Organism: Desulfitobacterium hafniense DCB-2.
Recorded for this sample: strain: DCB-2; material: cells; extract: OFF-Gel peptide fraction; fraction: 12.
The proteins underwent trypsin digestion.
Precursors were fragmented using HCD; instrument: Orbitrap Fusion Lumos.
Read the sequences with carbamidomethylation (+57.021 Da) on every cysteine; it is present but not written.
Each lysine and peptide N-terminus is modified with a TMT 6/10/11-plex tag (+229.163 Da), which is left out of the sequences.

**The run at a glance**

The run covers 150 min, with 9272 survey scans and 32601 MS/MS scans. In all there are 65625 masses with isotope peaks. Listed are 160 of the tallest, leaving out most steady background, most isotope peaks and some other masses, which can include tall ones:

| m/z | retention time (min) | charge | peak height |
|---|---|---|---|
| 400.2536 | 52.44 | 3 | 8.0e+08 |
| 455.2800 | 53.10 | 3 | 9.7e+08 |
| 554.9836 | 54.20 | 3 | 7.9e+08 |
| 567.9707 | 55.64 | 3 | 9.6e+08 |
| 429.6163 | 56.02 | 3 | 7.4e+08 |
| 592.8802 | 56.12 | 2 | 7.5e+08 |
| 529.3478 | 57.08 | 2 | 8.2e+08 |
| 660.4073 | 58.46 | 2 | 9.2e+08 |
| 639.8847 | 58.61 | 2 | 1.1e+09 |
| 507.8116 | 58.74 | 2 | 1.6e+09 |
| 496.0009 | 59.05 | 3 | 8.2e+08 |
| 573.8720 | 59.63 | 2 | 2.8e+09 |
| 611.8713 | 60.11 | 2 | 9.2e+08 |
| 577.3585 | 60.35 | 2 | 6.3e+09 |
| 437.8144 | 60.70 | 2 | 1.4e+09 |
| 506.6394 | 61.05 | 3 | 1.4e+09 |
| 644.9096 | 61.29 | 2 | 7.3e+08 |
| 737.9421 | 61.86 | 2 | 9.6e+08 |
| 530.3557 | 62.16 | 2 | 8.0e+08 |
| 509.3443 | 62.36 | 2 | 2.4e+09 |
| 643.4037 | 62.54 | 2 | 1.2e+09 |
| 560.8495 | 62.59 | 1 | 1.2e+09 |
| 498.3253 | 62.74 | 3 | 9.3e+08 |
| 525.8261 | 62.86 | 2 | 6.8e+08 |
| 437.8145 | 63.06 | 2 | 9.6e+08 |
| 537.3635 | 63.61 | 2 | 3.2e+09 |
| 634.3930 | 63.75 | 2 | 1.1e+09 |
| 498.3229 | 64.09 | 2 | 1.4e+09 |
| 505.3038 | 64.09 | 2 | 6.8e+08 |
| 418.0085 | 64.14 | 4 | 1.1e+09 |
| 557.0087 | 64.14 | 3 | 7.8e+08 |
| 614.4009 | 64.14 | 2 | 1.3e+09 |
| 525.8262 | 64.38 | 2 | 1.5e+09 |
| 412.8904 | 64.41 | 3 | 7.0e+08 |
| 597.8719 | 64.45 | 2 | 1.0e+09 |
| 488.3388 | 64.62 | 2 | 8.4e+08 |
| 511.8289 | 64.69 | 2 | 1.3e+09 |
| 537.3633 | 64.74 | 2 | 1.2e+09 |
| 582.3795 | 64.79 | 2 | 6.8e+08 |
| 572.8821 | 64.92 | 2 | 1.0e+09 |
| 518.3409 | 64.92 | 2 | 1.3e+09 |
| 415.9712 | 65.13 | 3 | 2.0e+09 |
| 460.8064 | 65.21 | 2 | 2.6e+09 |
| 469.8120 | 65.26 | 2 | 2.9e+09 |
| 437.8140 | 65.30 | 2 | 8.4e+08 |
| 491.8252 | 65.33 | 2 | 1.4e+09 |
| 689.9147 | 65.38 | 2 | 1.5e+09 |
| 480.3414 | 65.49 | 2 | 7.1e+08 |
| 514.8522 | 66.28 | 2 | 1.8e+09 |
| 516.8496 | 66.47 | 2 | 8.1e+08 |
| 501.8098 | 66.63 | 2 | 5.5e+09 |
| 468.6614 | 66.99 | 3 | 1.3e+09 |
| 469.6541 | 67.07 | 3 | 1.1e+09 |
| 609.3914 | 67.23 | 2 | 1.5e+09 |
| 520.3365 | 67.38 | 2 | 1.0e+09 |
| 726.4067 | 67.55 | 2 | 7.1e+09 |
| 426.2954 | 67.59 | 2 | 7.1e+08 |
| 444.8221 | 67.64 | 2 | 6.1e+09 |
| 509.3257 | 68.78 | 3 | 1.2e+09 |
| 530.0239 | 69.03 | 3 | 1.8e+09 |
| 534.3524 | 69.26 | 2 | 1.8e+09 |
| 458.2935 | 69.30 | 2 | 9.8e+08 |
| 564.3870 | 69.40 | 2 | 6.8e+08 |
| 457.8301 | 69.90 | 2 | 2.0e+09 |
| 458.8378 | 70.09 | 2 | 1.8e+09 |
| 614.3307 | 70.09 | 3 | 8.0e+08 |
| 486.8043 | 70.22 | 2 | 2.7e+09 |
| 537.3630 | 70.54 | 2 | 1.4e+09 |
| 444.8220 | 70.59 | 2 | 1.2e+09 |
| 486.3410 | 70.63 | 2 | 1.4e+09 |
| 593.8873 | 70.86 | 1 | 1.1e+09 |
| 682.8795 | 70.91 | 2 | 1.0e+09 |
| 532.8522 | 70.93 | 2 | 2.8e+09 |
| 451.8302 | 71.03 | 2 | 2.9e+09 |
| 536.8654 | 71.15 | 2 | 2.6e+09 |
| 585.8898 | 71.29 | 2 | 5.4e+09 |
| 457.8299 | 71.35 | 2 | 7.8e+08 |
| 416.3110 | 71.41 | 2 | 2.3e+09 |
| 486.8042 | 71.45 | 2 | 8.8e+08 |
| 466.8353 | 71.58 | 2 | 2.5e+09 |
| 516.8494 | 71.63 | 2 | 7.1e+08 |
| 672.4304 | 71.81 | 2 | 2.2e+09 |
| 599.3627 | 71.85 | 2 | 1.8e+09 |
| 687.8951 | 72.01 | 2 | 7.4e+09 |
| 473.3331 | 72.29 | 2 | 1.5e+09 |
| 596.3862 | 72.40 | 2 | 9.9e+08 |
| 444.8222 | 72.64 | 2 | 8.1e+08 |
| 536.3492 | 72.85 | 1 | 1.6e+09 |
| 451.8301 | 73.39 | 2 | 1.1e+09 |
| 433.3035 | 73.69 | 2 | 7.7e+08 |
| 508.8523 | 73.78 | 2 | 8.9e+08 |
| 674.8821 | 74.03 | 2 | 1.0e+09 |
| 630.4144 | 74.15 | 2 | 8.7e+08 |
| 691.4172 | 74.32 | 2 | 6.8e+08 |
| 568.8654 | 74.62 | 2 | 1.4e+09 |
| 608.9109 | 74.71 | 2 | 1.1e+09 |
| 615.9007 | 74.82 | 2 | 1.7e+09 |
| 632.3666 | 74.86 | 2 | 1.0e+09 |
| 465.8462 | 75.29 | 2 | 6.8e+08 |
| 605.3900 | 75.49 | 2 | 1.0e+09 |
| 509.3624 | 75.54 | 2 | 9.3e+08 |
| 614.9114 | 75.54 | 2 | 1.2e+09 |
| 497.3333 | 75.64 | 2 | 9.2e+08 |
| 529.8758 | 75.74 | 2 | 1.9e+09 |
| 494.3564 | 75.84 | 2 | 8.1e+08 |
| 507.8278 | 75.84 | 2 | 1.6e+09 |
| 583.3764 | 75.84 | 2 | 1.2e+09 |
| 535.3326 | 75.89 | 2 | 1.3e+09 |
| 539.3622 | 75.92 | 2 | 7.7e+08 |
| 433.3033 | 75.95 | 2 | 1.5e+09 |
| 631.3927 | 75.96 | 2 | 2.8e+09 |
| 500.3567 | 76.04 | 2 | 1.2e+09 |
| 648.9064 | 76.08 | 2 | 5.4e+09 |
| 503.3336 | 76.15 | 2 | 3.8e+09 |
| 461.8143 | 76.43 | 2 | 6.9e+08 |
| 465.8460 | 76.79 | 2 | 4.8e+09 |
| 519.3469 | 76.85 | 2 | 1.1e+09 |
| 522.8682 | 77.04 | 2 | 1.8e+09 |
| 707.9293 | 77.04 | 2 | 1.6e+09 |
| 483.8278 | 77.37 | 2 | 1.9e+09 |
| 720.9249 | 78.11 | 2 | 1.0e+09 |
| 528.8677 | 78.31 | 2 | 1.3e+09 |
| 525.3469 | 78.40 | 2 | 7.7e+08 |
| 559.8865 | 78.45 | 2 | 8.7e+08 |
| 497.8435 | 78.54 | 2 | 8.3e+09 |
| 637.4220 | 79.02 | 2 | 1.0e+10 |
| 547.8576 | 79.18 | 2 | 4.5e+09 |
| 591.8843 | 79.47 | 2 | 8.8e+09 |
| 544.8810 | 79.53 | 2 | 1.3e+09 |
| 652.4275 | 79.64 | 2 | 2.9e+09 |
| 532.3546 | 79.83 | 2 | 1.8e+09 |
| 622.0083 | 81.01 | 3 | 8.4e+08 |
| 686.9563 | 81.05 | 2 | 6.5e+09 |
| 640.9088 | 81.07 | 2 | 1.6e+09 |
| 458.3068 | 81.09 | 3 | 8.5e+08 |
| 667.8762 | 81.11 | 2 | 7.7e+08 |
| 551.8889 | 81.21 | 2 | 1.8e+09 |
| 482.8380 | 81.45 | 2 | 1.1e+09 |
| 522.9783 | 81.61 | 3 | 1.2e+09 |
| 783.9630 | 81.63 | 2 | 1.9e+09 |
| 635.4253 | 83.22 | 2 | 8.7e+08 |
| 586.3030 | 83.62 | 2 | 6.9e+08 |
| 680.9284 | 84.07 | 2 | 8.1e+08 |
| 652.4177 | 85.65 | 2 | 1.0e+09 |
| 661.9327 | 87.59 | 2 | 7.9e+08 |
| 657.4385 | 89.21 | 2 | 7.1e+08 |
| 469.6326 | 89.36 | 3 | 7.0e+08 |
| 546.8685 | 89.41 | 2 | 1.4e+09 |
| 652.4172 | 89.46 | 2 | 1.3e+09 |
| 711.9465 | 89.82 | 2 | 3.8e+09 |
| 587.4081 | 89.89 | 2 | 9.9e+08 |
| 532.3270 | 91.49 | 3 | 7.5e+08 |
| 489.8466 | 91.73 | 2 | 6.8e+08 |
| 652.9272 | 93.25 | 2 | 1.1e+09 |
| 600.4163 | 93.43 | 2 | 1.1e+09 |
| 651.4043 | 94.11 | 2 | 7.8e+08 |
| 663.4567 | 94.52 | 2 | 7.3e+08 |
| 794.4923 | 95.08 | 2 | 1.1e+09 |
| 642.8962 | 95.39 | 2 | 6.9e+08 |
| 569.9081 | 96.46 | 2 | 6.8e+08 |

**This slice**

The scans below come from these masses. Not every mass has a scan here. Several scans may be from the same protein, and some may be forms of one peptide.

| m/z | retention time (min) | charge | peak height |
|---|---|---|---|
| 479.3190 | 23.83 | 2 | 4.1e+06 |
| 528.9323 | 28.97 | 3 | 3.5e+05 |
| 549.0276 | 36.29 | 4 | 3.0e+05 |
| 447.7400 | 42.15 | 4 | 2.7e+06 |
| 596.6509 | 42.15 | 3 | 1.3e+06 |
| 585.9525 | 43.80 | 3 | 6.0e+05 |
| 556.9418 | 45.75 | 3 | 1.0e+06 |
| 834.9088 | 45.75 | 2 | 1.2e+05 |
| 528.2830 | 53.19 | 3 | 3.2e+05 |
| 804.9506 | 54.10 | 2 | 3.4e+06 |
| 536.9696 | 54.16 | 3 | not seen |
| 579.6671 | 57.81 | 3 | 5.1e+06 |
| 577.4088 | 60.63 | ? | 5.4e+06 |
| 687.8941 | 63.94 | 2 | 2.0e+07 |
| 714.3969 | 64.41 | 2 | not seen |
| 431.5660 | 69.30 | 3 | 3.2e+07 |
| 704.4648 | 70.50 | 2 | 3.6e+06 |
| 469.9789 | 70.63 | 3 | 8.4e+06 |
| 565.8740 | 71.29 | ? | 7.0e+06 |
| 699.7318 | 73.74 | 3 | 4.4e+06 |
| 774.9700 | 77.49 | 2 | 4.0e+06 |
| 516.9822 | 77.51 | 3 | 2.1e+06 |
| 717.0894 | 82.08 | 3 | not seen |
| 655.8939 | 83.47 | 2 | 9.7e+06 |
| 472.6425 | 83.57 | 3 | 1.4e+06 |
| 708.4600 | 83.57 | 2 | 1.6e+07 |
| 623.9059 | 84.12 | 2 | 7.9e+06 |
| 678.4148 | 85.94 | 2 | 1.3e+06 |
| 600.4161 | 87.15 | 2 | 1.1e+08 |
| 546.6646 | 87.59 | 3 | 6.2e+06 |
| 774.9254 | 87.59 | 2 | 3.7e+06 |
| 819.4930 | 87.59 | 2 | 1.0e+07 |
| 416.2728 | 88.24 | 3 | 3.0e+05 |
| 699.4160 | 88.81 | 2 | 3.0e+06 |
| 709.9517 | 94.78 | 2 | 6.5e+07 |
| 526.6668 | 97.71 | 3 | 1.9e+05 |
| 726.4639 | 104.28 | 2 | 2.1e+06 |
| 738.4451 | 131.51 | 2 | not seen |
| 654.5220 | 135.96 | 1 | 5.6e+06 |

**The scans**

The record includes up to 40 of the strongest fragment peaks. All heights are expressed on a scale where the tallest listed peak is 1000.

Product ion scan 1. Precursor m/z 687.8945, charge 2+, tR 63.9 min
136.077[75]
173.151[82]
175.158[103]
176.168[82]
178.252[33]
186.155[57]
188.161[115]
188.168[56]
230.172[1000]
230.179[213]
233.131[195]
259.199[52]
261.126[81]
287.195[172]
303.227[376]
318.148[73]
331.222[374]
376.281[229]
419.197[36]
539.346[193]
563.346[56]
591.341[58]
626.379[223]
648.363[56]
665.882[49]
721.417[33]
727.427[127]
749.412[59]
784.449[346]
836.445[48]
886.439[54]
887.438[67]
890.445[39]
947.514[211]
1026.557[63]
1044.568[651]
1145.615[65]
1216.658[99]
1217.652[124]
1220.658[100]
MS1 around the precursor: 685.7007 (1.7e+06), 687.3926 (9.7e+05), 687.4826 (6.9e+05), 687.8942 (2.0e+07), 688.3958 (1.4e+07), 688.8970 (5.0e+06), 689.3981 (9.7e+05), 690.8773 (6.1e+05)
Proposed sequence: TPYGTSYK (99%)
Protein: Dihydroorotase (pyrC, B8FT12)
What each peak is: immonium Y 136.077 | intact tag 230.172 | internal PY-CO 233.131 | internal PY 261.126 | a(1) 303.227 | internal PYG 318.148 | b(1) 331.222 | y(1) 376.281 | internal PYGT 419.197 | y(2) 539.346 | a(3) 563.346 | b(3) 591.341 | y(3) 626.379 | b(4) 648.363 | a(5) 721.417 | y(4) 727.427 | b(5) 749.412 | y(5) 784.449 | b(6) 836.445 | y(6) 947.514 | y(7)-H2O 1026.557 | y(7) 1044.568

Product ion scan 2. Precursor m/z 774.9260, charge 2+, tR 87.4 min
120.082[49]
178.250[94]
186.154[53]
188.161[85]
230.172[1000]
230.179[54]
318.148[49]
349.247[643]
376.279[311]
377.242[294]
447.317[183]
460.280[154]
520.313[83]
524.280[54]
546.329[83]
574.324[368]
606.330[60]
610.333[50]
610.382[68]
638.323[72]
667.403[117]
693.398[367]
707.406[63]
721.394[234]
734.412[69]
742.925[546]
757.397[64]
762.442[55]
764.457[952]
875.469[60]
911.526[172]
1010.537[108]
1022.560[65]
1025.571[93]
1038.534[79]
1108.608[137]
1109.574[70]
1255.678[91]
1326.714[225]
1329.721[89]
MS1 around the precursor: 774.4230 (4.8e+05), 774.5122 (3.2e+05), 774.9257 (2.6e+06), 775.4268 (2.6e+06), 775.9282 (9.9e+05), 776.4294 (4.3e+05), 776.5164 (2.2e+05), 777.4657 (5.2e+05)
Proposed sequence: FM(+15.99)NFPGYAK (99%)
Protein: Methyltransferase type 11 (Dhaf_0981, B8FYF4)
What each peak is: immonium F 120.082 | intact tag 230.172 | internal PGY 318.148 | a(1) 349.247 | y(1) 376.279 | b(1) 377.242 | y(2) 447.317 | b(2)-CH4SO 460.280 | b(2) 524.280 | b(3)-CH4SO 574.324 | a(3) 610.333 | y(3) 610.382 | b(3) 638.323 | y(4) 667.403 | b(4)-CH4SO 721.394 | precursor-CH4SO++ 742.925 | y(5) 764.457 | b(6)-CH4SO 875.469 | y(6) 911.526 | y(7) 1025.571 | b(7)-CH4SO 1038.534 | y(8)-CH4SO 1108.608 | b(8)-CH4SO 1109.574

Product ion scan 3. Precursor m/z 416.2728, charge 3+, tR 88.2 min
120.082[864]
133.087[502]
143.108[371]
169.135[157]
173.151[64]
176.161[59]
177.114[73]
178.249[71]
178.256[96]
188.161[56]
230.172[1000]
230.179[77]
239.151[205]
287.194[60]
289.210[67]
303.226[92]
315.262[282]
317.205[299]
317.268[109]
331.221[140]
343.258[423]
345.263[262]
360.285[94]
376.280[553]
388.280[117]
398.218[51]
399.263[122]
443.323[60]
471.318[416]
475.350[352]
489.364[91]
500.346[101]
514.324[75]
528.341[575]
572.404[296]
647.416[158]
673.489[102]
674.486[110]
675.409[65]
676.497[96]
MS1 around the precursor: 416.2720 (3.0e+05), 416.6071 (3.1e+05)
Proposed sequence: LQGFPVK (99%)
Protein: Dihydroorotase (pyrC, B8FT12)
What each peak is: immonium F 120.082 | intact tag 230.172 | a(1) 315.262 | b(1) 343.258 | y(1) 376.280 | a(2) 443.323 | b(2) 471.318 | y(2) 475.350 | a(3) 500.346 | b(3) 528.341 | y(3) 572.404 | a(4) 647.416 | b(4) 675.409

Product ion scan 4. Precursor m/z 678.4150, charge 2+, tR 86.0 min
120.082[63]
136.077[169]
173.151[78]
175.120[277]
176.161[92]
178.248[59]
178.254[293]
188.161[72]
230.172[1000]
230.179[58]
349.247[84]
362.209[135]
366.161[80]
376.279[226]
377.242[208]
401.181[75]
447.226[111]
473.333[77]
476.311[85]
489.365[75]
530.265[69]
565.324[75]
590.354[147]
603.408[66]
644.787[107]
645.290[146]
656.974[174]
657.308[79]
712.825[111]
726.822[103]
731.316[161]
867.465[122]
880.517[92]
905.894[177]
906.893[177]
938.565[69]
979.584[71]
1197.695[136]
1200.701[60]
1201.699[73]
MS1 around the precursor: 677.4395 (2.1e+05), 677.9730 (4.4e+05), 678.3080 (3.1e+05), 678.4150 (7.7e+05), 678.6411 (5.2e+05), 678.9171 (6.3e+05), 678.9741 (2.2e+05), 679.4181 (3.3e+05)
Proposed sequence: FVNYNIK (99%)
Protein: Transcriptional regulator, PadR-like family (Dhaf_3110, B8G072)
What each peak is: immonium F 120.082 | immonium Y 136.077 | intact tag 230.172 | a(1) 349.247 | y(1) 376.279 | b(1) 377.242 | b(2) 476.311 | y(2) 489.365 | b(3) 590.354 | y(3) 603.408 | b(5) 867.465 | y(5) 880.517 | y(6) 979.584

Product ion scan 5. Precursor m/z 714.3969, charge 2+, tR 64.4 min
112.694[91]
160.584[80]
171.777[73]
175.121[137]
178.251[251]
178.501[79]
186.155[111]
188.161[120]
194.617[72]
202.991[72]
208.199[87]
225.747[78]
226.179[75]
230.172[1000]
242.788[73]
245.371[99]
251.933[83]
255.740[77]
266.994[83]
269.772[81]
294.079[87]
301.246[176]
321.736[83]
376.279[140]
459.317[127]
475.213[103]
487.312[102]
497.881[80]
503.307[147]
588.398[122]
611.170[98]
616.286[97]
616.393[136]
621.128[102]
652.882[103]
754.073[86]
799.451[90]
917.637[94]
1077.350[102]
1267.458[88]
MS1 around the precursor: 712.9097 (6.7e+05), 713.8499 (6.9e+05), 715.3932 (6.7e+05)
Proposed sequence: unassigned

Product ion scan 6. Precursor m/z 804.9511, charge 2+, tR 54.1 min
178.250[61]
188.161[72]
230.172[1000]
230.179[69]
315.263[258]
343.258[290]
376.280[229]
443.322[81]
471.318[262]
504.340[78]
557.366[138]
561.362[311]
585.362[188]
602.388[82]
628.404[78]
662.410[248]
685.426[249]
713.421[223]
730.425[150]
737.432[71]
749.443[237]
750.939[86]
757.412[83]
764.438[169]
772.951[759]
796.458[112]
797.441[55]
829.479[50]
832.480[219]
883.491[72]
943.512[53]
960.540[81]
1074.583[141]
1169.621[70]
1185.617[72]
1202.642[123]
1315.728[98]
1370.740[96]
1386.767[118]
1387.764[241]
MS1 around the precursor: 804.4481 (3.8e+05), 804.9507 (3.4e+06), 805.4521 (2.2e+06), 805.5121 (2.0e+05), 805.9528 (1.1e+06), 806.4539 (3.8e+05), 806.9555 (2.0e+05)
Proposed sequence: LQNQM(+15.99)STGQK (99%)
Protein: Flagellar hook-associated protein 3 (Dhaf_4194, B8FTV9)
What each peak is: intact tag 230.172 | a(1) 315.263 | b(1) 343.258 | y(1) 376.280 | a(2) 443.322 | b(2) 471.318 | y(2) 504.340 | a(3) 557.366 | y(3) 561.362 | b(3) 585.362 | y(4) 662.410 | a(4) 685.426 | b(4) 713.421 | y(5) 749.443 | precursor-CH4SO++ 772.951 | b(5)-CH4SO 796.458 | y(6)-CH4SO 832.480 | b(6)-CH4SO 883.491 | y(7)-CH4SO 960.540 | y(8)-CH4SO 1074.583 | b(9)-CH4SO 1169.621 | y(9)-CH4SO 1202.642

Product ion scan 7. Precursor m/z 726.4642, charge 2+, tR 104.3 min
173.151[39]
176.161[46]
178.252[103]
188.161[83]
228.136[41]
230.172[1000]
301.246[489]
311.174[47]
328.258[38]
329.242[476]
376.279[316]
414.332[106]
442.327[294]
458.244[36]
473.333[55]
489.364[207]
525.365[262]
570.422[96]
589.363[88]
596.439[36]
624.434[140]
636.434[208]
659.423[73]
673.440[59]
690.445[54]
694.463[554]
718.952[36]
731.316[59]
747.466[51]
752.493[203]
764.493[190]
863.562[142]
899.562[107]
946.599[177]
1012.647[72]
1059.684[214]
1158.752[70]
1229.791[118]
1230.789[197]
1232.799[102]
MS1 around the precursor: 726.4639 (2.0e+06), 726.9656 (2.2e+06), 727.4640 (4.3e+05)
Proposed sequence: VLM(+15.99)VQFLK (99%)
Protein: ATP:corrinoid adenosyltransferase BtuR/CobO/CobP (Dhaf_1307, B8G245)
What each peak is: intact tag 230.172 | a(1) 301.246 | b(1) 329.242 | y(1) 376.279 | a(2) 414.332 | b(2) 442.327 | y(2) 489.364 | b(3)-CH4SO 525.365 | b(3) 589.363 | b(4)-CH4SO 624.434 | y(3) 636.434 | precursor-CH4SO++ 694.463 | y(4)-NH3 747.466 | b(5)-CH4SO 752.493 | y(4) 764.493 | y(5) 863.562 | b(6)-CH4SO 899.562 | y(6)-CH4SO 946.599 | b(7)-CH4SO 1012.647 | y(7)-CH4SO 1059.684

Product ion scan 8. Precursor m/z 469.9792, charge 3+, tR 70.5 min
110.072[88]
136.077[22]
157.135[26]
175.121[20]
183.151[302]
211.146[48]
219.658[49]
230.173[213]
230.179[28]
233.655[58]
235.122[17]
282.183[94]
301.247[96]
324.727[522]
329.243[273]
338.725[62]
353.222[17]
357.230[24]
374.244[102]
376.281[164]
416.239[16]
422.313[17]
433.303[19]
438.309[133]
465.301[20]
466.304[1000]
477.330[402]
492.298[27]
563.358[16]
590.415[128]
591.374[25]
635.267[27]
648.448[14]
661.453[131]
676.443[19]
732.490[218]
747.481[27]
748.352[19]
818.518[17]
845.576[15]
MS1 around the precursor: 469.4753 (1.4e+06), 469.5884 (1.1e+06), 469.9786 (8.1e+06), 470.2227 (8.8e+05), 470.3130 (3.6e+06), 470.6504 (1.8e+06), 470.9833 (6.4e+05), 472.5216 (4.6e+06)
Proposed sequence: VHPIAAITK (99%)
Protein: Dihydroorotase (pyrC, B8FT12)
What each peak is: immonium H 110.072 | internal PI-CO 183.151 | internal PI 211.146 | intact tag 230.173 | b(2)++ 233.655 | internal HP 235.122 | b(3)++ 282.183 | a(1) 301.247 | b(1) 329.243 | b(4)++ 338.725 | internal PIAA 353.222 | b(5)++ 374.244 | y(1) 376.281 | a(2) 438.309 | b(2) 466.304 | y(2) 477.330 | b(3) 563.358 | y(3) 590.415 | a(4) 648.448 | y(4) 661.453 | b(4) 676.443 | y(5) 732.490 | b(5) 747.481 | b(6) 818.518 | y(6) 845.576

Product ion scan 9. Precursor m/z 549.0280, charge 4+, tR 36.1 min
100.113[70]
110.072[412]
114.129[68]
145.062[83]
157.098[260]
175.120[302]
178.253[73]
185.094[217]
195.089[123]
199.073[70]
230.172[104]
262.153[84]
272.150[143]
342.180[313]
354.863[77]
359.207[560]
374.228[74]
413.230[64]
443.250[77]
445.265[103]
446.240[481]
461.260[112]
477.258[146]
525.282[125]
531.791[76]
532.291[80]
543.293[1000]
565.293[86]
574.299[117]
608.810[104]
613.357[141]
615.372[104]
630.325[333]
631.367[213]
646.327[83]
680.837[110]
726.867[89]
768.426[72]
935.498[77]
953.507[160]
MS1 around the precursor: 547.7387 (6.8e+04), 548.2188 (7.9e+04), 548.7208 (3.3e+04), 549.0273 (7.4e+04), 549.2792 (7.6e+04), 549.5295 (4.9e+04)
Proposed sequence: unassigned

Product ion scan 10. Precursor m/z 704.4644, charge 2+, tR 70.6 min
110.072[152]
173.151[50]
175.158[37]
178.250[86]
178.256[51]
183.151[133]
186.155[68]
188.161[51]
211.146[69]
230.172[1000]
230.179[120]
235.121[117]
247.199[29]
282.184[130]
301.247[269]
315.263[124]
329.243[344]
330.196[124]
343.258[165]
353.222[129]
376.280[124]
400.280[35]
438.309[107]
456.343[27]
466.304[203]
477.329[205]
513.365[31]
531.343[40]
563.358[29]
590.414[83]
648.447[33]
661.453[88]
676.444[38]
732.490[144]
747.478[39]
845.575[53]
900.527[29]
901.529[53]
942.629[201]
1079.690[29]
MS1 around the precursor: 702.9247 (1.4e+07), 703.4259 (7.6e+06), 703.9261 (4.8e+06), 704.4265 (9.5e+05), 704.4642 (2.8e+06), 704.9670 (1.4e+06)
The same neutral mass as scan 8, at another charge and at about the same time. The peaks in common include scan 8's b(4), b(5), y(1), y(2), y(3), y(4), y(5) and y(6).
Proposed sequence: VHPIAAITK (99%)
Protein: Dihydroorotase (pyrC, B8FT12)
What each peak is: immonium H 110.072 | internal PI-CO 183.151 | internal PI 211.146 | intact tag 230.172 | internal HP 235.121 | internal PIA 282.184 | a(1) 301.247 | b(1) 329.243 | internal PIAA 353.222 | y(1) 376.280 | a(2) 438.309 | b(2) 466.304 | y(2) 477.329 | y(8)-H2O++ 531.343 | b(3) 563.358 | y(3) 590.414 | a(4) 648.447 | y(4) 661.453 | b(4) 676.444 | y(5) 732.490 | b(5) 747.478 | y(6) 845.575 | y(7) 942.629 | y(8) 1079.690

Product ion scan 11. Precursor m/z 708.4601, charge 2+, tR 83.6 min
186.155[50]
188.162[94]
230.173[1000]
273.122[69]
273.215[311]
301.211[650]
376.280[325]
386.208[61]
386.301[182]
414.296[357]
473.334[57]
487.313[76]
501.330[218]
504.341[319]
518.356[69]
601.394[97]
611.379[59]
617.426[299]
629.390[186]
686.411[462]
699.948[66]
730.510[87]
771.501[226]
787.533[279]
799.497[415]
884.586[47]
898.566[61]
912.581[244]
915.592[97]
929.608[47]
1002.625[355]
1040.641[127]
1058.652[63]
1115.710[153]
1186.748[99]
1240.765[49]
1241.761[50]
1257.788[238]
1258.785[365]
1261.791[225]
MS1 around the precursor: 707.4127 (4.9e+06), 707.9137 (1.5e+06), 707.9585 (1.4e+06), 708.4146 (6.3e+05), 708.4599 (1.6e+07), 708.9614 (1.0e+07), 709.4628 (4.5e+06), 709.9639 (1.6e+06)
Proposed sequence: AISQGLLQK (90%)
What each peak is: intact tag 230.173 | internal SQG 273.122 | a(1) 273.215 | b(1) 301.211 | y(1) 376.280 | internal ISQG 386.208 | a(2) 386.301 | b(2) 414.296 | a(3) 473.334 | y(2)-NH3 487.313 | b(3) 501.330 | y(2) 504.341 | a(4) 601.394 | b(4)-H2O 611.379 | y(3) 617.426 | b(4) 629.390 | b(5) 686.411 | precursor-NH3++ 699.948 | y(4) 730.510 | a(6) 771.501 | y(5) 787.533 | b(6) 799.497 | a(7) 884.586 | y(6)-NH3 898.566 | b(7) 912.581 | y(6) 915.592 | y(7) 1002.625 | b(8) 1040.641 | y(8) 1115.710

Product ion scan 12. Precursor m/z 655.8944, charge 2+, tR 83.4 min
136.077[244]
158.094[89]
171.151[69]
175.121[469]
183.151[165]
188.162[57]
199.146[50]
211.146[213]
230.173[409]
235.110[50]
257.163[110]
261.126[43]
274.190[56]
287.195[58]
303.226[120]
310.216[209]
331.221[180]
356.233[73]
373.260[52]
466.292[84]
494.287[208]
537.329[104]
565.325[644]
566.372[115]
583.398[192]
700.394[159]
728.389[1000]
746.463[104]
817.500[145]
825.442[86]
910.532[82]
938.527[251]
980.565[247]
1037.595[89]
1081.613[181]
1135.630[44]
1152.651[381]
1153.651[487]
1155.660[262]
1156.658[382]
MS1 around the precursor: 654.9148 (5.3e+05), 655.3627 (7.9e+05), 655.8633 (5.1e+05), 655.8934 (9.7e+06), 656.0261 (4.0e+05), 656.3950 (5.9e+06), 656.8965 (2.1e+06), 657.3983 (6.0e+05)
Proposed sequence: TYAYPIVVR (99%)
Protein: GMP synthase [glutamine-hydrolyzing] (guaA, B8FNW7)
What each peak is: immonium Y 136.077 | y(1)-NH3 158.094 | internal VV-CO 171.151 | y(1) 175.121 | internal PI-CO 183.151 | internal VV 199.146 | internal PI 211.146 | intact tag 230.173 | internal YA 235.110 | y(2)-NH3 257.163 | internal YP 261.126 | y(2) 274.190 | a(1) 303.226 | internal PIV 310.216 | b(1) 331.221 | y(3)-NH3 356.233 | y(3) 373.260 | a(2) 466.292 | b(2) 494.287 | a(3) 537.329 | b(3) 565.325 | y(5)-NH3 566.372 | y(5) 583.398 | a(4) 700.394 | b(4) 728.389 | y(6) 746.463 | y(7) 817.500 | b(5) 825.442 | a(6) 910.532 | b(6) 938.527 | y(8) 980.565 | b(7) 1037.595

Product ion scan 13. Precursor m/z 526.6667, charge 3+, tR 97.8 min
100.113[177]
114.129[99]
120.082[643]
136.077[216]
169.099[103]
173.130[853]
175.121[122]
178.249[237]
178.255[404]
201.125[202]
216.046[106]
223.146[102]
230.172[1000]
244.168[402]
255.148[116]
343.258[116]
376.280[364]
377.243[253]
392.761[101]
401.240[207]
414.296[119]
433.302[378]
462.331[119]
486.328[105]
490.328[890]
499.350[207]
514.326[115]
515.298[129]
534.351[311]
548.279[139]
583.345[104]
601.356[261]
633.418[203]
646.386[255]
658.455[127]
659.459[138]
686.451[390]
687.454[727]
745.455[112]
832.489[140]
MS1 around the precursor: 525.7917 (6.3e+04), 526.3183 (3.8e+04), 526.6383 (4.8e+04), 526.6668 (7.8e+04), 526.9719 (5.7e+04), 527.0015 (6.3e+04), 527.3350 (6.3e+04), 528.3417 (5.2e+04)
Proposed sequence: VLGM(+15.99)VSLVTGK (99%)
Protein: Cyclic nucleotide-binding protein (Dhaf_3170, B8G1E0)
What each peak is: intact tag 230.172 | y(1) 376.280 | y(2) 433.302 | b(3) 499.350 | y(3) 534.351 | y(4) 633.418 | b(4) 646.386 | b(5) 745.455 | b(6) 832.489

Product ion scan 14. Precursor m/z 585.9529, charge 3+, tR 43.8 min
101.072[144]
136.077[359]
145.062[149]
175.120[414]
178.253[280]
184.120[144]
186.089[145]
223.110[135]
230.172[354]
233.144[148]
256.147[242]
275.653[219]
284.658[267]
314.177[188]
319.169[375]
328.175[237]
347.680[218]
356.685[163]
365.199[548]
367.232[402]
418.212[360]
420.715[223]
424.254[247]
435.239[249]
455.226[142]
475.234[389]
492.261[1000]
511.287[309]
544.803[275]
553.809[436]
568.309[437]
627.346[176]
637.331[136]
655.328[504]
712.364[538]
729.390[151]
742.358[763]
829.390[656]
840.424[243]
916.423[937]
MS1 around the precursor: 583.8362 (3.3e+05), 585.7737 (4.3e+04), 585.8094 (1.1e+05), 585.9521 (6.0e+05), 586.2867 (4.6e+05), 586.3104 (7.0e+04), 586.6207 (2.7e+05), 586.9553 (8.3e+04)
Proposed sequence: HGSGSGQSSSYGPYR (99%)
Protein: Hornerin (HRNR, Q86YZ3, Homo sapiens), a common contaminant
What each peak is: immonium Q 101.072 | immonium Y 136.077 | internal GS 145.062 | y(1) 175.120 | b(1)++ 184.120 | internal GQ 186.089 | intact tag 230.172 | b(3)++ 256.147 | b(4)-H2O++ 275.653 | b(4)++ 284.658 | b(5)-H2O++ 319.169 | b(5)++ 328.175 | b(6)-H2O++ 347.680 | b(6)++ 356.685 | b(1) 367.232 | y(3)-NH3 418.212 | b(7)++ 420.715 | b(2) 424.254 | y(3) 435.239 | b(8)-H2O++ 455.226 | y(4)-NH3 475.234 | y(4) 492.261 | b(3) 511.287 | b(4) 568.309 | b(5)-H2O 637.331 | y(5) 655.328 | b(6) 712.364 | y(6) 742.358 | y(7) 829.390 | b(7) 840.424 | y(8) 916.423

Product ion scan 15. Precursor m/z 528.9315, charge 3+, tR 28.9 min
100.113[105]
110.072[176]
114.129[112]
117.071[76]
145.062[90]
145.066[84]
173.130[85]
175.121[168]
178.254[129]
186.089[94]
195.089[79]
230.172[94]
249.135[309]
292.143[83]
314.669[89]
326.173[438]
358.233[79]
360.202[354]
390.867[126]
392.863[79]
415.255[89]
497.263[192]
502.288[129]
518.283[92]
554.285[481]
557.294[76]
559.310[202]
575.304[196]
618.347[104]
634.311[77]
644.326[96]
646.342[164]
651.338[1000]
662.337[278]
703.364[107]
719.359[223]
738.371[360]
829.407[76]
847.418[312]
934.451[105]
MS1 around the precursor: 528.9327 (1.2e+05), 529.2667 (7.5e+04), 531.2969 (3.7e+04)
Proposed sequence: no confident match

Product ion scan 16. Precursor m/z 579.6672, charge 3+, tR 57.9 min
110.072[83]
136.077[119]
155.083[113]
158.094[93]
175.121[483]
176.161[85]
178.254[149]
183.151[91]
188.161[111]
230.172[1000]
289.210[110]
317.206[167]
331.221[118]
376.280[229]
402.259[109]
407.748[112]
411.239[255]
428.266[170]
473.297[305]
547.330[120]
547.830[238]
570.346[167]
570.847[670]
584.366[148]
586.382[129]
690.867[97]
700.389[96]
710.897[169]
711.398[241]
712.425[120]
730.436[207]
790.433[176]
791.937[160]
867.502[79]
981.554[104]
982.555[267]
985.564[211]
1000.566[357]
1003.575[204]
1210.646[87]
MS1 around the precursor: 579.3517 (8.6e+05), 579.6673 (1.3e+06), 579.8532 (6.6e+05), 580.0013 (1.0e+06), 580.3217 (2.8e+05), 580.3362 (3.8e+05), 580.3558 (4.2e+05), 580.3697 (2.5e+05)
Proposed sequence: SPIGYSENQRK (90%)
Protein: Large ribosomal subunit protein uL30 (rpmD, B8G1Y4)
What each peak is: immonium Y 136.077 | intact tag 230.172 | a(1) 289.210 | b(1) 317.206 | y(1) 376.280 | b(4) 584.366 | y(10)++ 710.897 | y(10)++ M+1 711.398 | y(8) 1210.646

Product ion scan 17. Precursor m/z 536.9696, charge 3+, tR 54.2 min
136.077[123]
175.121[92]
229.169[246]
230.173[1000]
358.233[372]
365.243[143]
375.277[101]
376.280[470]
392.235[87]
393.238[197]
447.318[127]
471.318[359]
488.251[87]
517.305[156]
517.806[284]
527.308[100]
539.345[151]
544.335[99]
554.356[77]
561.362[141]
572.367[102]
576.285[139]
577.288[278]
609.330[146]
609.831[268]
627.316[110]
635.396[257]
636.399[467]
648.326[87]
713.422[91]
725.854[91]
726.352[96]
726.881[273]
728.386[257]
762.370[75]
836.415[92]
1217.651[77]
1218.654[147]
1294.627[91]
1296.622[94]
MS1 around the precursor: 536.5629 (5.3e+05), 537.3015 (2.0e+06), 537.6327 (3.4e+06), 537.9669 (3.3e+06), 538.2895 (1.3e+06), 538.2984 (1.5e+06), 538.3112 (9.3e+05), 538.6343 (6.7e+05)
The same neutral mass as scan 6, at another charge and at about the same time. Recurring here: scan 6's b(2), b(4), y(1) and y(3).
Proposed sequence: LQNQM(+15.99)STGQK (90%)
Protein: Flagellar hook-associated protein 3 (Dhaf_4194, B8FTV9)
What each peak is: intact tag 230.173 | y(1) 376.280 | b(2) 471.318 | y(3)-NH3 544.335 | y(3) 561.362 | b(4) 713.422

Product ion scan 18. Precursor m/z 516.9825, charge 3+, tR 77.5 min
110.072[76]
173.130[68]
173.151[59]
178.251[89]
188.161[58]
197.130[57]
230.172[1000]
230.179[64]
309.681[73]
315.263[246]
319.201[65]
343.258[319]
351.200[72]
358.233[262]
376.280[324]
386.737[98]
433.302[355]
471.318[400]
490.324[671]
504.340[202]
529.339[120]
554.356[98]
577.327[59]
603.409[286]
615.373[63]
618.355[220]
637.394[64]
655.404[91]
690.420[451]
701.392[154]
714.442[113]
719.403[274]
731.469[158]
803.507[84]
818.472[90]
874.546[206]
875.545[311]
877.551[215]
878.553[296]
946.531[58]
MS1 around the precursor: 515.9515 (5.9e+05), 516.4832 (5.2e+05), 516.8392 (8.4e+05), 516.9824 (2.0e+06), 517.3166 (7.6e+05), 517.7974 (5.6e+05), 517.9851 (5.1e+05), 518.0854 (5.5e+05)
Proposed sequence: QLM(+15.99)TVQLGGK (99%)
Protein: GMP synthase [glutamine-hydrolyzing] (guaA, B8FNW7)
What each peak is: intact tag 230.172 | b(1) 358.233 | y(1) 376.280 | y(2) 433.302 | b(2) 471.318 | y(3) 490.324 | b(3)-CH4SO 554.356 | y(4) 603.409 | b(3) 618.355 | b(4)-CH4SO 655.404 | b(4)-H2O 701.392 | y(5)-NH3 714.442 | b(4) 719.403 | y(5) 731.469 | b(5) 818.472 | b(6) 946.531

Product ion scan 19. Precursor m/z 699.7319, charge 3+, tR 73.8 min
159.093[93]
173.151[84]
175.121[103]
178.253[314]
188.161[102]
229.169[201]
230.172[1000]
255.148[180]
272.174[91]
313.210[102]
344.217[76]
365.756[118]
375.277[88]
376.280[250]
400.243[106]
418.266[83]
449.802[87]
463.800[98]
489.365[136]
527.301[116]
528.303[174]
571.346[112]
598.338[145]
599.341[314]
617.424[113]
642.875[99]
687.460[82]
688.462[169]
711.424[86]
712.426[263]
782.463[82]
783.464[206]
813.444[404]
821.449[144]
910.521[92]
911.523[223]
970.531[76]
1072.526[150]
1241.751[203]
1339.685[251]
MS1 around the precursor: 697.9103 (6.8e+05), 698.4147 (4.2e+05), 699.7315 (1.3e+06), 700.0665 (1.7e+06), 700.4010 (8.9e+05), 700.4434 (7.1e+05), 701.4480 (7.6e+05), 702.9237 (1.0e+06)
Proposed sequence: NGKPAVSGDGGWGIAPR (99%)
Protein: Phosphodiester glycosidase domain-containing protein (Dhaf_2779, B8FX84)
What each peak is: immonium W 159.093 | y(1) 175.121 | intact tag 230.172 | y(2)-NH3 255.148 | y(2) 272.174 | b(1) 344.217 | b(5)++ 463.800 | b(9)++ 642.875 | y(8) 813.444 | b(13)++ 821.449 | y(11) 1072.526 | y(14) 1339.685

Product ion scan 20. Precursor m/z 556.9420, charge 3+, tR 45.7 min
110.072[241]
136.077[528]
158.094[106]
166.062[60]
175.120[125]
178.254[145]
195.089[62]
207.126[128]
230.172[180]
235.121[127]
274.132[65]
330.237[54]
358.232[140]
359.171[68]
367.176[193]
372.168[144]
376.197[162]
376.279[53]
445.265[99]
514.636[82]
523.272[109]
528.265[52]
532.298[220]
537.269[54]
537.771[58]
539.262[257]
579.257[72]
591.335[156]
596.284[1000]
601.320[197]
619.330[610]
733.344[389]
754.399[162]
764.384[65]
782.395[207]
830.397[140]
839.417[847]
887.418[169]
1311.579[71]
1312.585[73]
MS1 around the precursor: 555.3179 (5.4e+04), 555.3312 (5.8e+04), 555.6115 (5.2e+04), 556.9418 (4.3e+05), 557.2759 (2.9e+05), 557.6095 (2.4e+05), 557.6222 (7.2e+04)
Proposed sequence: QSSSYGPHGYGSGR (99%)
Protein: Hornerin (HRNR, Q86YZ3, Homo sapiens), a common contaminant
What each peak is: immonium H 110.072 | immonium Y 136.077 | y(1)-NH3 158.094 | y(1) 175.120 | internal HG 195.089 | internal PH-CO 207.126 | intact tag 230.172 | internal PH 235.121 | a(1) 330.237 | b(1) 358.232 | y(4)-NH3 359.171 | y(7)++ 367.176 | y(4) 376.197 | b(2) 445.265 | b(8)-H2O++ 528.265 | b(3) 532.298 | b(8)++ 537.269 | b(8)++ M+1 537.771 | y(5) 539.262 | y(6)-NH3 579.257 | a(4) 591.335 | y(6) 596.284 | b(4)-H2O 601.320 | b(4) 619.330 | y(7) 733.344 | a(5) 754.399 | b(5)-H2O 764.384 | b(5) 782.395 | y(8) 830.397 | b(6) 839.417 | y(9) 887.418 | y(13) 1311.579 | y(13) M+1 1312.585

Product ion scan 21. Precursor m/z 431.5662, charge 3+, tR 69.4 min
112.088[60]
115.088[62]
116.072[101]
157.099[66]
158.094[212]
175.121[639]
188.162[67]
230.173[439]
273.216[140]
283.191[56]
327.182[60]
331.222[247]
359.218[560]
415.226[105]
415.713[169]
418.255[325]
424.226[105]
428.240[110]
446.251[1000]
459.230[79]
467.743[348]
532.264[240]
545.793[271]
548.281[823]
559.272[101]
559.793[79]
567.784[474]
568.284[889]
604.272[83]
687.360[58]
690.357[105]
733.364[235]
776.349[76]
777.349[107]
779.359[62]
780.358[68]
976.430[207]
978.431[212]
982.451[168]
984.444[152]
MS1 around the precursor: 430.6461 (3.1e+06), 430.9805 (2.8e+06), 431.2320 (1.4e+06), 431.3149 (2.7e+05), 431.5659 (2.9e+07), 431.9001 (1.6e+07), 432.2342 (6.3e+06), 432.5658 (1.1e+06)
Proposed sequence: unassigned

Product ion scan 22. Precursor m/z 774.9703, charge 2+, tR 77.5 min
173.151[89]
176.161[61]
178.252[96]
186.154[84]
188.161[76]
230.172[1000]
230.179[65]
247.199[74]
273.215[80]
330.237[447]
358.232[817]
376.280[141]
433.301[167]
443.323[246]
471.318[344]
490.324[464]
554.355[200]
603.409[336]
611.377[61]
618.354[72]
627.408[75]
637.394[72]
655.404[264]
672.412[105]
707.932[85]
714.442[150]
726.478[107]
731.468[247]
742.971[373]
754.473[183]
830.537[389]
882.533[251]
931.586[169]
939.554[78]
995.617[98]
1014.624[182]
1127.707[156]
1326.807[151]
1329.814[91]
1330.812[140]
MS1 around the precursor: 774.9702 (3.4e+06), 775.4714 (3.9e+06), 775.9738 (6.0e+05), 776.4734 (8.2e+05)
Same neutral mass as scan 18, in a different charge state and at about the same time. Shared peaks include scan 18's b(1), b(2), b(3), y(1), y(2), y(3), y(4) and y(5).
Proposed sequence: QLM(+15.99)TVQLGGK (99%)
Protein: GMP synthase [glutamine-hydrolyzing] (guaA, B8FNW7)
What each peak is: intact tag 230.172 | a(1) 330.237 | b(1) 358.232 | y(1) 376.280 | y(2) 433.301 | a(2) 443.323 | b(2) 471.318 | y(3) 490.324 | b(3)-CH4SO 554.355 | y(4) 603.409 | b(3) 618.354 | b(4)-CH4SO 655.404 | y(5)-NH3 714.442 | y(5) 731.468 | precursor-CH4SO++ 742.971 | b(5)-CH4SO 754.473 | y(6) 830.537 | b(6)-CH4SO 882.533 | y(7) 931.586 | b(7)-CH4SO 995.617 | y(8)-CH4SO 1014.624 | y(9)-CH4SO 1127.707

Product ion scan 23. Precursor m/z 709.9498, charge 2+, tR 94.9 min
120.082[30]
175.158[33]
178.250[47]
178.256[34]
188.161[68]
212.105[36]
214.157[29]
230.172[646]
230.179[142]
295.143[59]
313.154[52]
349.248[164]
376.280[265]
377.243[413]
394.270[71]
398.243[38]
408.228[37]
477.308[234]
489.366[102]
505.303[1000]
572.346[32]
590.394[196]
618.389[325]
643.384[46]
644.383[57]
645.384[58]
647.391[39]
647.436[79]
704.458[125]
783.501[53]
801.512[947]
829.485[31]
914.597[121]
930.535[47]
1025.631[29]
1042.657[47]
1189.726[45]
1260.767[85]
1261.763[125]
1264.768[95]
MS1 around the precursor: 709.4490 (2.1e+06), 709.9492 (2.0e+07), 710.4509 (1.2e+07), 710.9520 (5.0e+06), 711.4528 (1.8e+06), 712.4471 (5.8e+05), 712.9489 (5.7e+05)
Proposed sequence: FQLPGGTLK (99%)
Protein: Dihydroorotase (pyrC, B8FT12)
What each peak is: immonium F 120.082 | internal PGG 212.105 | intact tag 230.172 | internal PGGT 313.154 | a(1) 349.248 | y(1) 376.280 | b(1) 377.243 | a(2) 477.308 | y(2) 489.366 | b(2) 505.303 | a(3) 590.394 | b(3) 618.389 | y(4) 647.436 | y(5) 704.458 | y(6)-H2O 783.501 | y(6) 801.512 | b(6) 829.485 | y(7) 914.597 | b(7) 930.535 | y(8)-NH3 1025.631 | y(8) 1042.657

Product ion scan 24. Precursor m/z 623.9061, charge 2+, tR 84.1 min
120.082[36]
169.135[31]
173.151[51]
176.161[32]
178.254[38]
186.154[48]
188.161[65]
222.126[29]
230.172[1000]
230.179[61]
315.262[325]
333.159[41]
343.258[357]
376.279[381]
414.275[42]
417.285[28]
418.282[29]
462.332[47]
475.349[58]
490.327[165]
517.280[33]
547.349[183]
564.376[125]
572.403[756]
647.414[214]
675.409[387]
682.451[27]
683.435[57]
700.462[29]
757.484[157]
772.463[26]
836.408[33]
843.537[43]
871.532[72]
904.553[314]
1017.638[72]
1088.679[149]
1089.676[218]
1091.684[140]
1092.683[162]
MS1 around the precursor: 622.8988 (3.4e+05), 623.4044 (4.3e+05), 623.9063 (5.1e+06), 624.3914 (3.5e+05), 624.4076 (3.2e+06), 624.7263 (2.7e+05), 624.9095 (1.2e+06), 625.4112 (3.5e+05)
The same neutral mass as scan 3, at another charge, but 4 min earlier. Shared peaks include that scan's b(1), b(4), y(1), y(2) and y(3).
Proposed sequence: LQGFPVK (70%) / another sequence or form (30%)
Protein: Dihydroorotase (pyrC, B8FT12), if the peptide is right
What each peak is: immonium F 120.082 | intact tag 230.172 | a(1) 315.262 | internal QGF 333.159 | b(1) 343.258 | y(1) 376.279 | y(2) 475.349 | y(3) 572.403 | a(4) 647.414 | b(4) 675.409 | b(5) 772.463 | a(6) 843.537 | b(6) 871.532 | y(6) 904.553

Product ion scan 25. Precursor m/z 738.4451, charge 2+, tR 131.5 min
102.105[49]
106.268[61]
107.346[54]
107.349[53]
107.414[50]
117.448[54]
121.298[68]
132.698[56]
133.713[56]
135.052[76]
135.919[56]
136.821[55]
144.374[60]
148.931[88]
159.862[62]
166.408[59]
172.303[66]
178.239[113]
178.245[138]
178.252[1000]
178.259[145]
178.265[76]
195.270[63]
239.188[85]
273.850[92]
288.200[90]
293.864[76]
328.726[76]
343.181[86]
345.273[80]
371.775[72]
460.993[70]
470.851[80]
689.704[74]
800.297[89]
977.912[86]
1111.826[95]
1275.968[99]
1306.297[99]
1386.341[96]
Proposed sequence: not identified

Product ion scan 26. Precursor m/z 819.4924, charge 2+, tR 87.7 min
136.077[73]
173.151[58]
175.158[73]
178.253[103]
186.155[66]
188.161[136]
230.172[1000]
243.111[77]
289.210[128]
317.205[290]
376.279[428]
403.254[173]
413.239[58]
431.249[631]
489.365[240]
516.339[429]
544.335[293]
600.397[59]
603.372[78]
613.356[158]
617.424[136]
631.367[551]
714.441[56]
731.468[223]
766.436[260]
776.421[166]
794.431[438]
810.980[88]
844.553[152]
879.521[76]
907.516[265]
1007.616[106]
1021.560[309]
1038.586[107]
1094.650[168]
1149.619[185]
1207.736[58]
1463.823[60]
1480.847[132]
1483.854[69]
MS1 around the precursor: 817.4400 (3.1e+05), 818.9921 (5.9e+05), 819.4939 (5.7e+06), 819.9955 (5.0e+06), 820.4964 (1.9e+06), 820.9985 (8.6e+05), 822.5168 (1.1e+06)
Proposed sequence: SNISYLNQLK (99%)
Protein: Flagellar hook-associated protein 3 (Dhaf_4194, B8FTV9)
What each peak is: immonium Y 136.077 | intact tag 230.172 | internal NQ 243.111 | a(1) 289.210 | b(1) 317.205 | y(1) 376.279 | a(2) 403.254 | b(2)-H2O 413.239 | b(2) 431.249 | y(2) 489.365 | a(3) 516.339 | b(3) 544.335 | y(3)-NH3 600.397 | a(4) 603.372 | b(4)-H2O 613.356 | y(3) 617.424 | b(4) 631.367 | y(4)-NH3 714.441 | y(4) 731.468 | a(5) 766.436 | b(5)-H2O 776.421 | b(5) 794.431 | precursor-NH3++ 810.980 | y(5) 844.553 | a(6) 879.521 | b(6) 907.516 | y(6) 1007.616 | b(7) 1021.560 | y(7) 1094.650 | b(8) 1149.619 | y(8) 1207.736

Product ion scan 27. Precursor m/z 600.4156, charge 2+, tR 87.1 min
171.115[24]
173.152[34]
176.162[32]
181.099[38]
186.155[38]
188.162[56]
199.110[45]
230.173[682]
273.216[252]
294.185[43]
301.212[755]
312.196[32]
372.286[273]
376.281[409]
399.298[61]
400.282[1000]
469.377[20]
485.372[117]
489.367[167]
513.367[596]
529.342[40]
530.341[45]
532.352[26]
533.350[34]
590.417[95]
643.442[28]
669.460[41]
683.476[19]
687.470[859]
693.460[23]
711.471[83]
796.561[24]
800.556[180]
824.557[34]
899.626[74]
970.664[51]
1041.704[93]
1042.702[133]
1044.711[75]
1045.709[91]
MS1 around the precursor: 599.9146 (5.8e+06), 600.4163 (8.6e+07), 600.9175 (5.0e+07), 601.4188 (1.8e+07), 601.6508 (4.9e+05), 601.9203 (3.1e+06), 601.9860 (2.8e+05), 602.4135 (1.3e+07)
Proposed sequence: AVLPTIK (99%)
Protein: GMP synthase [glutamine-hydrolyzing] (guaA, B8FNW7)
What each peak is: internal PT-CO 171.115 | internal PT-H2O 181.099 | internal PT 199.110 | intact tag 230.173 | a(1) 273.216 | internal LPT-H2O 294.185 | b(1) 301.212 | internal LPT 312.196 | a(2) 372.286 | y(1) 376.281 | b(2) 400.282 | a(3) 485.372 | y(2) 489.367 | b(3) 513.367 | y(3) 590.417 | y(4)-H2O 669.460 | a(5) 683.476 | y(4) 687.470 | b(5)-H2O 693.460 | b(5) 711.471 | a(6) 796.561 | y(5) 800.556 | b(6) 824.557 | y(6) 899.626

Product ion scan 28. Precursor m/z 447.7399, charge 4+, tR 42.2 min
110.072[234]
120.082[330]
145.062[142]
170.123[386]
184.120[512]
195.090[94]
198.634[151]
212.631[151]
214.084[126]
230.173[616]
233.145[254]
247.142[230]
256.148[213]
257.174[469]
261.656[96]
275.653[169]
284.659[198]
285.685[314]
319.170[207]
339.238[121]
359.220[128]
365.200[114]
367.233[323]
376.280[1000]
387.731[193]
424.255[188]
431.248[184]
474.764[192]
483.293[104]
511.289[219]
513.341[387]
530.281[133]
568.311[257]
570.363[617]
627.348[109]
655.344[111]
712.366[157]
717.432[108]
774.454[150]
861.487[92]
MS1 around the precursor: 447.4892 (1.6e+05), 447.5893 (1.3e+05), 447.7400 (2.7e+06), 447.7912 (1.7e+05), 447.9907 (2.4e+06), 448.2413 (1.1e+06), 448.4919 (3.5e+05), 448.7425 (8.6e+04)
Proposed sequence: HGSGSGQSSGFGHK (99%)
Protein: Hornerin (HRNR, Q86YZ3, Homo sapiens), a common contaminant
What each peak is: immonium H 110.072 | immonium F 120.082 | internal GS 145.062 | b(1)++ 184.120 | internal GH 195.090 | b(2)++ 212.631 | intact tag 230.173 | b(3)-H2O++ 247.142 | b(3)++ 256.148 | y(2)++ 257.174 | b(4)-H2O++ 275.653 | b(4)++ 284.659 | y(3)++ 285.685 | b(5)-H2O++ 319.170 | a(1) 339.238 | y(4)++ 359.220 | b(1) 367.233 | y(1) 376.280 | y(5)++ 387.731 | b(2) 424.255 | y(6)++ 431.248 | y(7)++ 474.764 | a(3) 483.293 | b(3) 511.289 | y(2) 513.341 | y(8)-NH3++ 530.281 | b(4) 568.311 | y(3) 570.363 | a(5) 627.348 | b(5) 655.344 | b(6) 712.366 | y(4) 717.432 | y(5) 774.454 | y(6) 861.487

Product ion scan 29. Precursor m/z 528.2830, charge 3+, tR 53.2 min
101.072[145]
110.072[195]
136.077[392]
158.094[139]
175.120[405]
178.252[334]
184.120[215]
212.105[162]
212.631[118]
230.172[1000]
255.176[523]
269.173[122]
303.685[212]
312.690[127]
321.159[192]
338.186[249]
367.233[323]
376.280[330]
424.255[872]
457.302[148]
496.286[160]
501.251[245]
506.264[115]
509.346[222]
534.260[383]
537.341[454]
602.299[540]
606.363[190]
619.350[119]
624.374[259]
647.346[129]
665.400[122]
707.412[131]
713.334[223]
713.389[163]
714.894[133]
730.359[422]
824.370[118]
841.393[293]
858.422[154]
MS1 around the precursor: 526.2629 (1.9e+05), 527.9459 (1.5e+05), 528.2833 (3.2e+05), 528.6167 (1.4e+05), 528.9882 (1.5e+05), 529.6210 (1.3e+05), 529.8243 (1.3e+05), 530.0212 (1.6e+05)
Proposed sequence: HGLSTQQTYYR (99%)
Protein: Aldo/keto reductase (Dhaf_2587, B8FVA5)
What each peak is: immonium Q 101.072 | immonium H 110.072 | immonium Y 136.077 | y(1)-NH3 158.094 | y(1) 175.120 | b(1)++ 184.120 | b(2)++ 212.631 | intact tag 230.172 | b(3)++ 269.173 | b(4)-H2O++ 303.685 | b(4)++ 312.690 | y(2)-NH3 321.159 | y(2) 338.186 | b(1) 367.233 | b(2) 424.255 | y(3) 501.251 | a(3) 509.346 | b(3) 537.341 | y(4) 602.299 | b(4)-H2O 606.363 | b(4) 624.374 | b(5)-H2O 707.412 | y(5)-NH3 713.334 | y(5) 730.359 | y(6)-NH3 841.393 | y(6) 858.422

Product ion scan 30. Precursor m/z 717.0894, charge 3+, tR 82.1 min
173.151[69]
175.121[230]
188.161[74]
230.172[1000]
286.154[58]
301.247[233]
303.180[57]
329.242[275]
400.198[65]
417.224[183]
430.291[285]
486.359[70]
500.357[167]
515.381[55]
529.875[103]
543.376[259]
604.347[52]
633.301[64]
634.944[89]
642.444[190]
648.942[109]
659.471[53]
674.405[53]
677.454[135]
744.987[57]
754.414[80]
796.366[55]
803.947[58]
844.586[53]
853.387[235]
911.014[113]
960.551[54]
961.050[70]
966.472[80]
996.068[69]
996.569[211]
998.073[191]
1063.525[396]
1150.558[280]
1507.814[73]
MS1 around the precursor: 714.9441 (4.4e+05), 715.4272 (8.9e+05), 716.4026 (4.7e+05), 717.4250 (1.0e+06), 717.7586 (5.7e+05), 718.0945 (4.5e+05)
Proposed sequence: VTLVKSPIGYSENQR (99%)
Protein: Large ribosomal subunit protein uL30 (rpmD, B8G1Y4)
What each peak is: y(1) 175.121 | intact tag 230.172 | y(2)-NH3 286.154 | a(1) 301.247 | y(2) 303.180 | b(1) 329.242 | y(3)-NH3 400.198 | y(3) 417.224 | b(2) 430.291 | b(5)++ 500.357 | a(3) 515.381 | b(3) 543.376 | y(5) 633.301 | b(4) 642.444 | b(8)++ 648.942 | b(9)++ 677.454 | y(11)++ 754.414 | y(6) 796.366 | y(12)++ 803.947 | y(7) 853.387 | y(14)++ 911.014 | y(8) 966.472 | y(9) 1063.525 | y(10) 1150.558 | y(11) 1507.814

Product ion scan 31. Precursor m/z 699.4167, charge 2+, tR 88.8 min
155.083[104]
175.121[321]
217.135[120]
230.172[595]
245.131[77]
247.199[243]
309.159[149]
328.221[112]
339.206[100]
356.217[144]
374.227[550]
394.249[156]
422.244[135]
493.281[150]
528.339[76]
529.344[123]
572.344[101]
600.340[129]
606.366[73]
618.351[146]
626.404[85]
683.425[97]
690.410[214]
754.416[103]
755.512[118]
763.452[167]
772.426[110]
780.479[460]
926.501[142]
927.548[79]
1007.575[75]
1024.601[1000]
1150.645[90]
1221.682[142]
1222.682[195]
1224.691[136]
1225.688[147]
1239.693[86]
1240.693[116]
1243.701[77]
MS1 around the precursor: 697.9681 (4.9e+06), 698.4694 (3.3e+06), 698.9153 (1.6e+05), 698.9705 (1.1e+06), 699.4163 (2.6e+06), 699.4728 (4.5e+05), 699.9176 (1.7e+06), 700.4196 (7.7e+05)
Proposed sequence: no confident match

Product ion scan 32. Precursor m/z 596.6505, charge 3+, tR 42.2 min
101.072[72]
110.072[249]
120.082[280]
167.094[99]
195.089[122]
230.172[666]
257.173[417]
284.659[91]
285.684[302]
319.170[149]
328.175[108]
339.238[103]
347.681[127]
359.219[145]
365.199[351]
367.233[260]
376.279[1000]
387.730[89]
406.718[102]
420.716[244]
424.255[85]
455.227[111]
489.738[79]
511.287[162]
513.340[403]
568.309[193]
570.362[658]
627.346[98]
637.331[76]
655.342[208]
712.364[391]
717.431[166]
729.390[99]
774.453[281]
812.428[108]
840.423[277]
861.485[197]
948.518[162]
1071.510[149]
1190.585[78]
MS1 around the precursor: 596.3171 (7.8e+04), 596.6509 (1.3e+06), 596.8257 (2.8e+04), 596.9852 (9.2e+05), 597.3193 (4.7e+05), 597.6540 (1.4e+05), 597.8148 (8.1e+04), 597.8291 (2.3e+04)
The same neutral mass as scan 28, at another charge and at about the same time. Shared peaks include that scan's y(2)++, y(3), y(3)++, y(4), y(4)++, y(5), y(5)++ and y(6).
Proposed sequence: HGSGSGQSSGFGHK (99%)
Protein: Hornerin (HRNR, Q86YZ3, Homo sapiens), a common contaminant
What each peak is: immonium Q 101.072 | immonium H 110.072 | immonium F 120.082 | internal GH-CO 167.094 | internal GH 195.089 | intact tag 230.172 | y(2)++ 257.173 | b(4)++ 284.659 | y(3)++ 285.684 | b(5)-H2O++ 319.170 | b(5)++ 328.175 | a(1) 339.238 | b(6)-H2O++ 347.681 | y(4)++ 359.219 | b(1) 367.233 | y(1) 376.279 | y(5)++ 387.730 | b(7)++ 420.716 | b(2) 424.255 | b(8)-H2O++ 455.227 | b(3) 511.287 | y(2) 513.340 | b(4) 568.309 | y(3) 570.362 | a(5) 627.346 | b(5)-H2O 637.331 | b(5) 655.342 | b(6) 712.364 | y(4) 717.431 | y(5) 774.453 | a(7) 812.428 | b(7) 840.423 | y(6) 861.485 | y(7) 948.518 | b(10) 1071.510

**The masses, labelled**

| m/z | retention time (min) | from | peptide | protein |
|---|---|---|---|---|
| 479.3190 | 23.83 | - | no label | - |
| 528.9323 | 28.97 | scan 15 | no label | - |
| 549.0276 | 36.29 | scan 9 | no label | - |
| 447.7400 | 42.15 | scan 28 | HGSGSGQSSGFGHK | HRNR of Homo sapiens, a contaminant |
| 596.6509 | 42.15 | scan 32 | HGSGSGQSSGFGHK | HRNR of Homo sapiens, a contaminant |
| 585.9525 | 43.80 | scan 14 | HGSGSGQSSSYGPYR | HRNR of Homo sapiens, a contaminant |
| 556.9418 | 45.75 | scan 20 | QSSSYGPHGYGSGR | HRNR of Homo sapiens, a contaminant |
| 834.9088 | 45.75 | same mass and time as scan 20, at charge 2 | QSSSYGPHGYGSGR | HRNR of Homo sapiens, a contaminant |
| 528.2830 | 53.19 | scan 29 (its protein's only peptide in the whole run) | HGLSTQQTYYR | Aldo/keto reductase (B8FVA5) (rests on one peptide) |
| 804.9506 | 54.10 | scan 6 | LQNQM(+15.99)STGQK | Flagellar hook-associated protein 3 (B8FTV9) |
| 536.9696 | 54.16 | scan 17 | LQNQM(+15.99)STGQK | Flagellar hook-associated protein 3 (B8FTV9) |
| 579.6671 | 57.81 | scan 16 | SPIGYSENQRK | rpmD |
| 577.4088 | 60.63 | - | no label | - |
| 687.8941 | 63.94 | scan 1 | TPYGTSYK | pyrC |
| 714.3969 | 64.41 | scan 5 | no label | - |
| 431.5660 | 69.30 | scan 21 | no label | - |
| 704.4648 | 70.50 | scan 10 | VHPIAAITK | pyrC |
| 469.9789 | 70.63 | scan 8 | VHPIAAITK | pyrC |
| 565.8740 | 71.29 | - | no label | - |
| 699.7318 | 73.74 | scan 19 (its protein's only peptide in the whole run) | NGKPAVSGDGGWGIAPR | Phosphodiester glycosidase domain-containing protein (B8FX84) (rests on one peptide) |
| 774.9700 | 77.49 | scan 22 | QLM(+15.99)TVQLGGK | guaA |
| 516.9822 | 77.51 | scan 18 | QLM(+15.99)TVQLGGK | guaA |
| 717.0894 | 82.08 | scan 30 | VTLVKSPIGYSENQR | rpmD |
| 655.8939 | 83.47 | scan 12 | TYAYPIVVR | guaA |
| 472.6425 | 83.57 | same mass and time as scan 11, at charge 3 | AISQGLLQK | - |
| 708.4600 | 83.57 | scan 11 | AISQGLLQK | - |
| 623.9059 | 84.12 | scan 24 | LQGFPVK (uncertain) | pyrC, if the peptide is right |
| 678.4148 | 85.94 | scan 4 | FVNYNIK | Transcriptional regulator, PadR-like family (B8G072) |
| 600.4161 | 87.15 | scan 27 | AVLPTIK | guaA |
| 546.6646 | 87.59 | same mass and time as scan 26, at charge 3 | SNISYLNQLK | Flagellar hook-associated protein 3 (B8FTV9) |
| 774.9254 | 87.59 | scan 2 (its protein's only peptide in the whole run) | FM(+15.99)NFPGYAK | Methyltransferase type 11 (B8FYF4) (rests on one peptide) |
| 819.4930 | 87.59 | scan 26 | SNISYLNQLK | Flagellar hook-associated protein 3 (B8FTV9) |
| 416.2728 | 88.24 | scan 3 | LQGFPVK | pyrC |
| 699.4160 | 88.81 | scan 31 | no label | - |
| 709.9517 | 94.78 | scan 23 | FQLPGGTLK | pyrC |
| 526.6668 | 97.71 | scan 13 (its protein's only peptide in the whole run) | VLGM(+15.99)VSLVTGK | Cyclic nucleotide-binding protein (B8G1E0) (rests on one peptide) |
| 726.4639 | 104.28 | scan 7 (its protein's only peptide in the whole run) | VLM(+15.99)VQFLK | ATP:corrinoid adenosyltransferase BtuR/CobO/CobP (B8G245) (rests on one peptide) |
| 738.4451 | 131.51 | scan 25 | no label | - |
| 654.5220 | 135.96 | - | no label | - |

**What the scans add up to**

- Scans 1, 3, 8, 10 and 23: 4 peptides of Dihydroorotase (pyrC, B8FT12). These scans cover residues 128-136, 279-286, 372-380 and 417-423 of its 434 residues. Scan 24 may belong here too.
- Scans 6, 17 and 26: 2 peptides of Flagellar hook-associated protein 3 (Dhaf_4194, B8FTV9). These scans cover residues 26-35 and 54-63 of its 327 residues.
- Scans 12, 18, 22 and 27: 3 peptides of GMP synthase [glutamine-hydrolyzing] (guaA, B8FNW7). These scans cover residues 86-95, 434-440 and 450-458 of its 510 residues.
- Scans 14, 20, 28 and 32: 3 peptides of Hornerin (HRNR, Q86YZ3, Homo sapiens), a common contaminant. These scans cover residues 554-567, 922-935 and 1014-1028 of its 2850 residues.
- Scans 16 and 30: 2 peptides of Large ribosomal subunit protein uL30 (rpmD, B8G1Y4). These scans cover residues 5-20 of its 60 residues.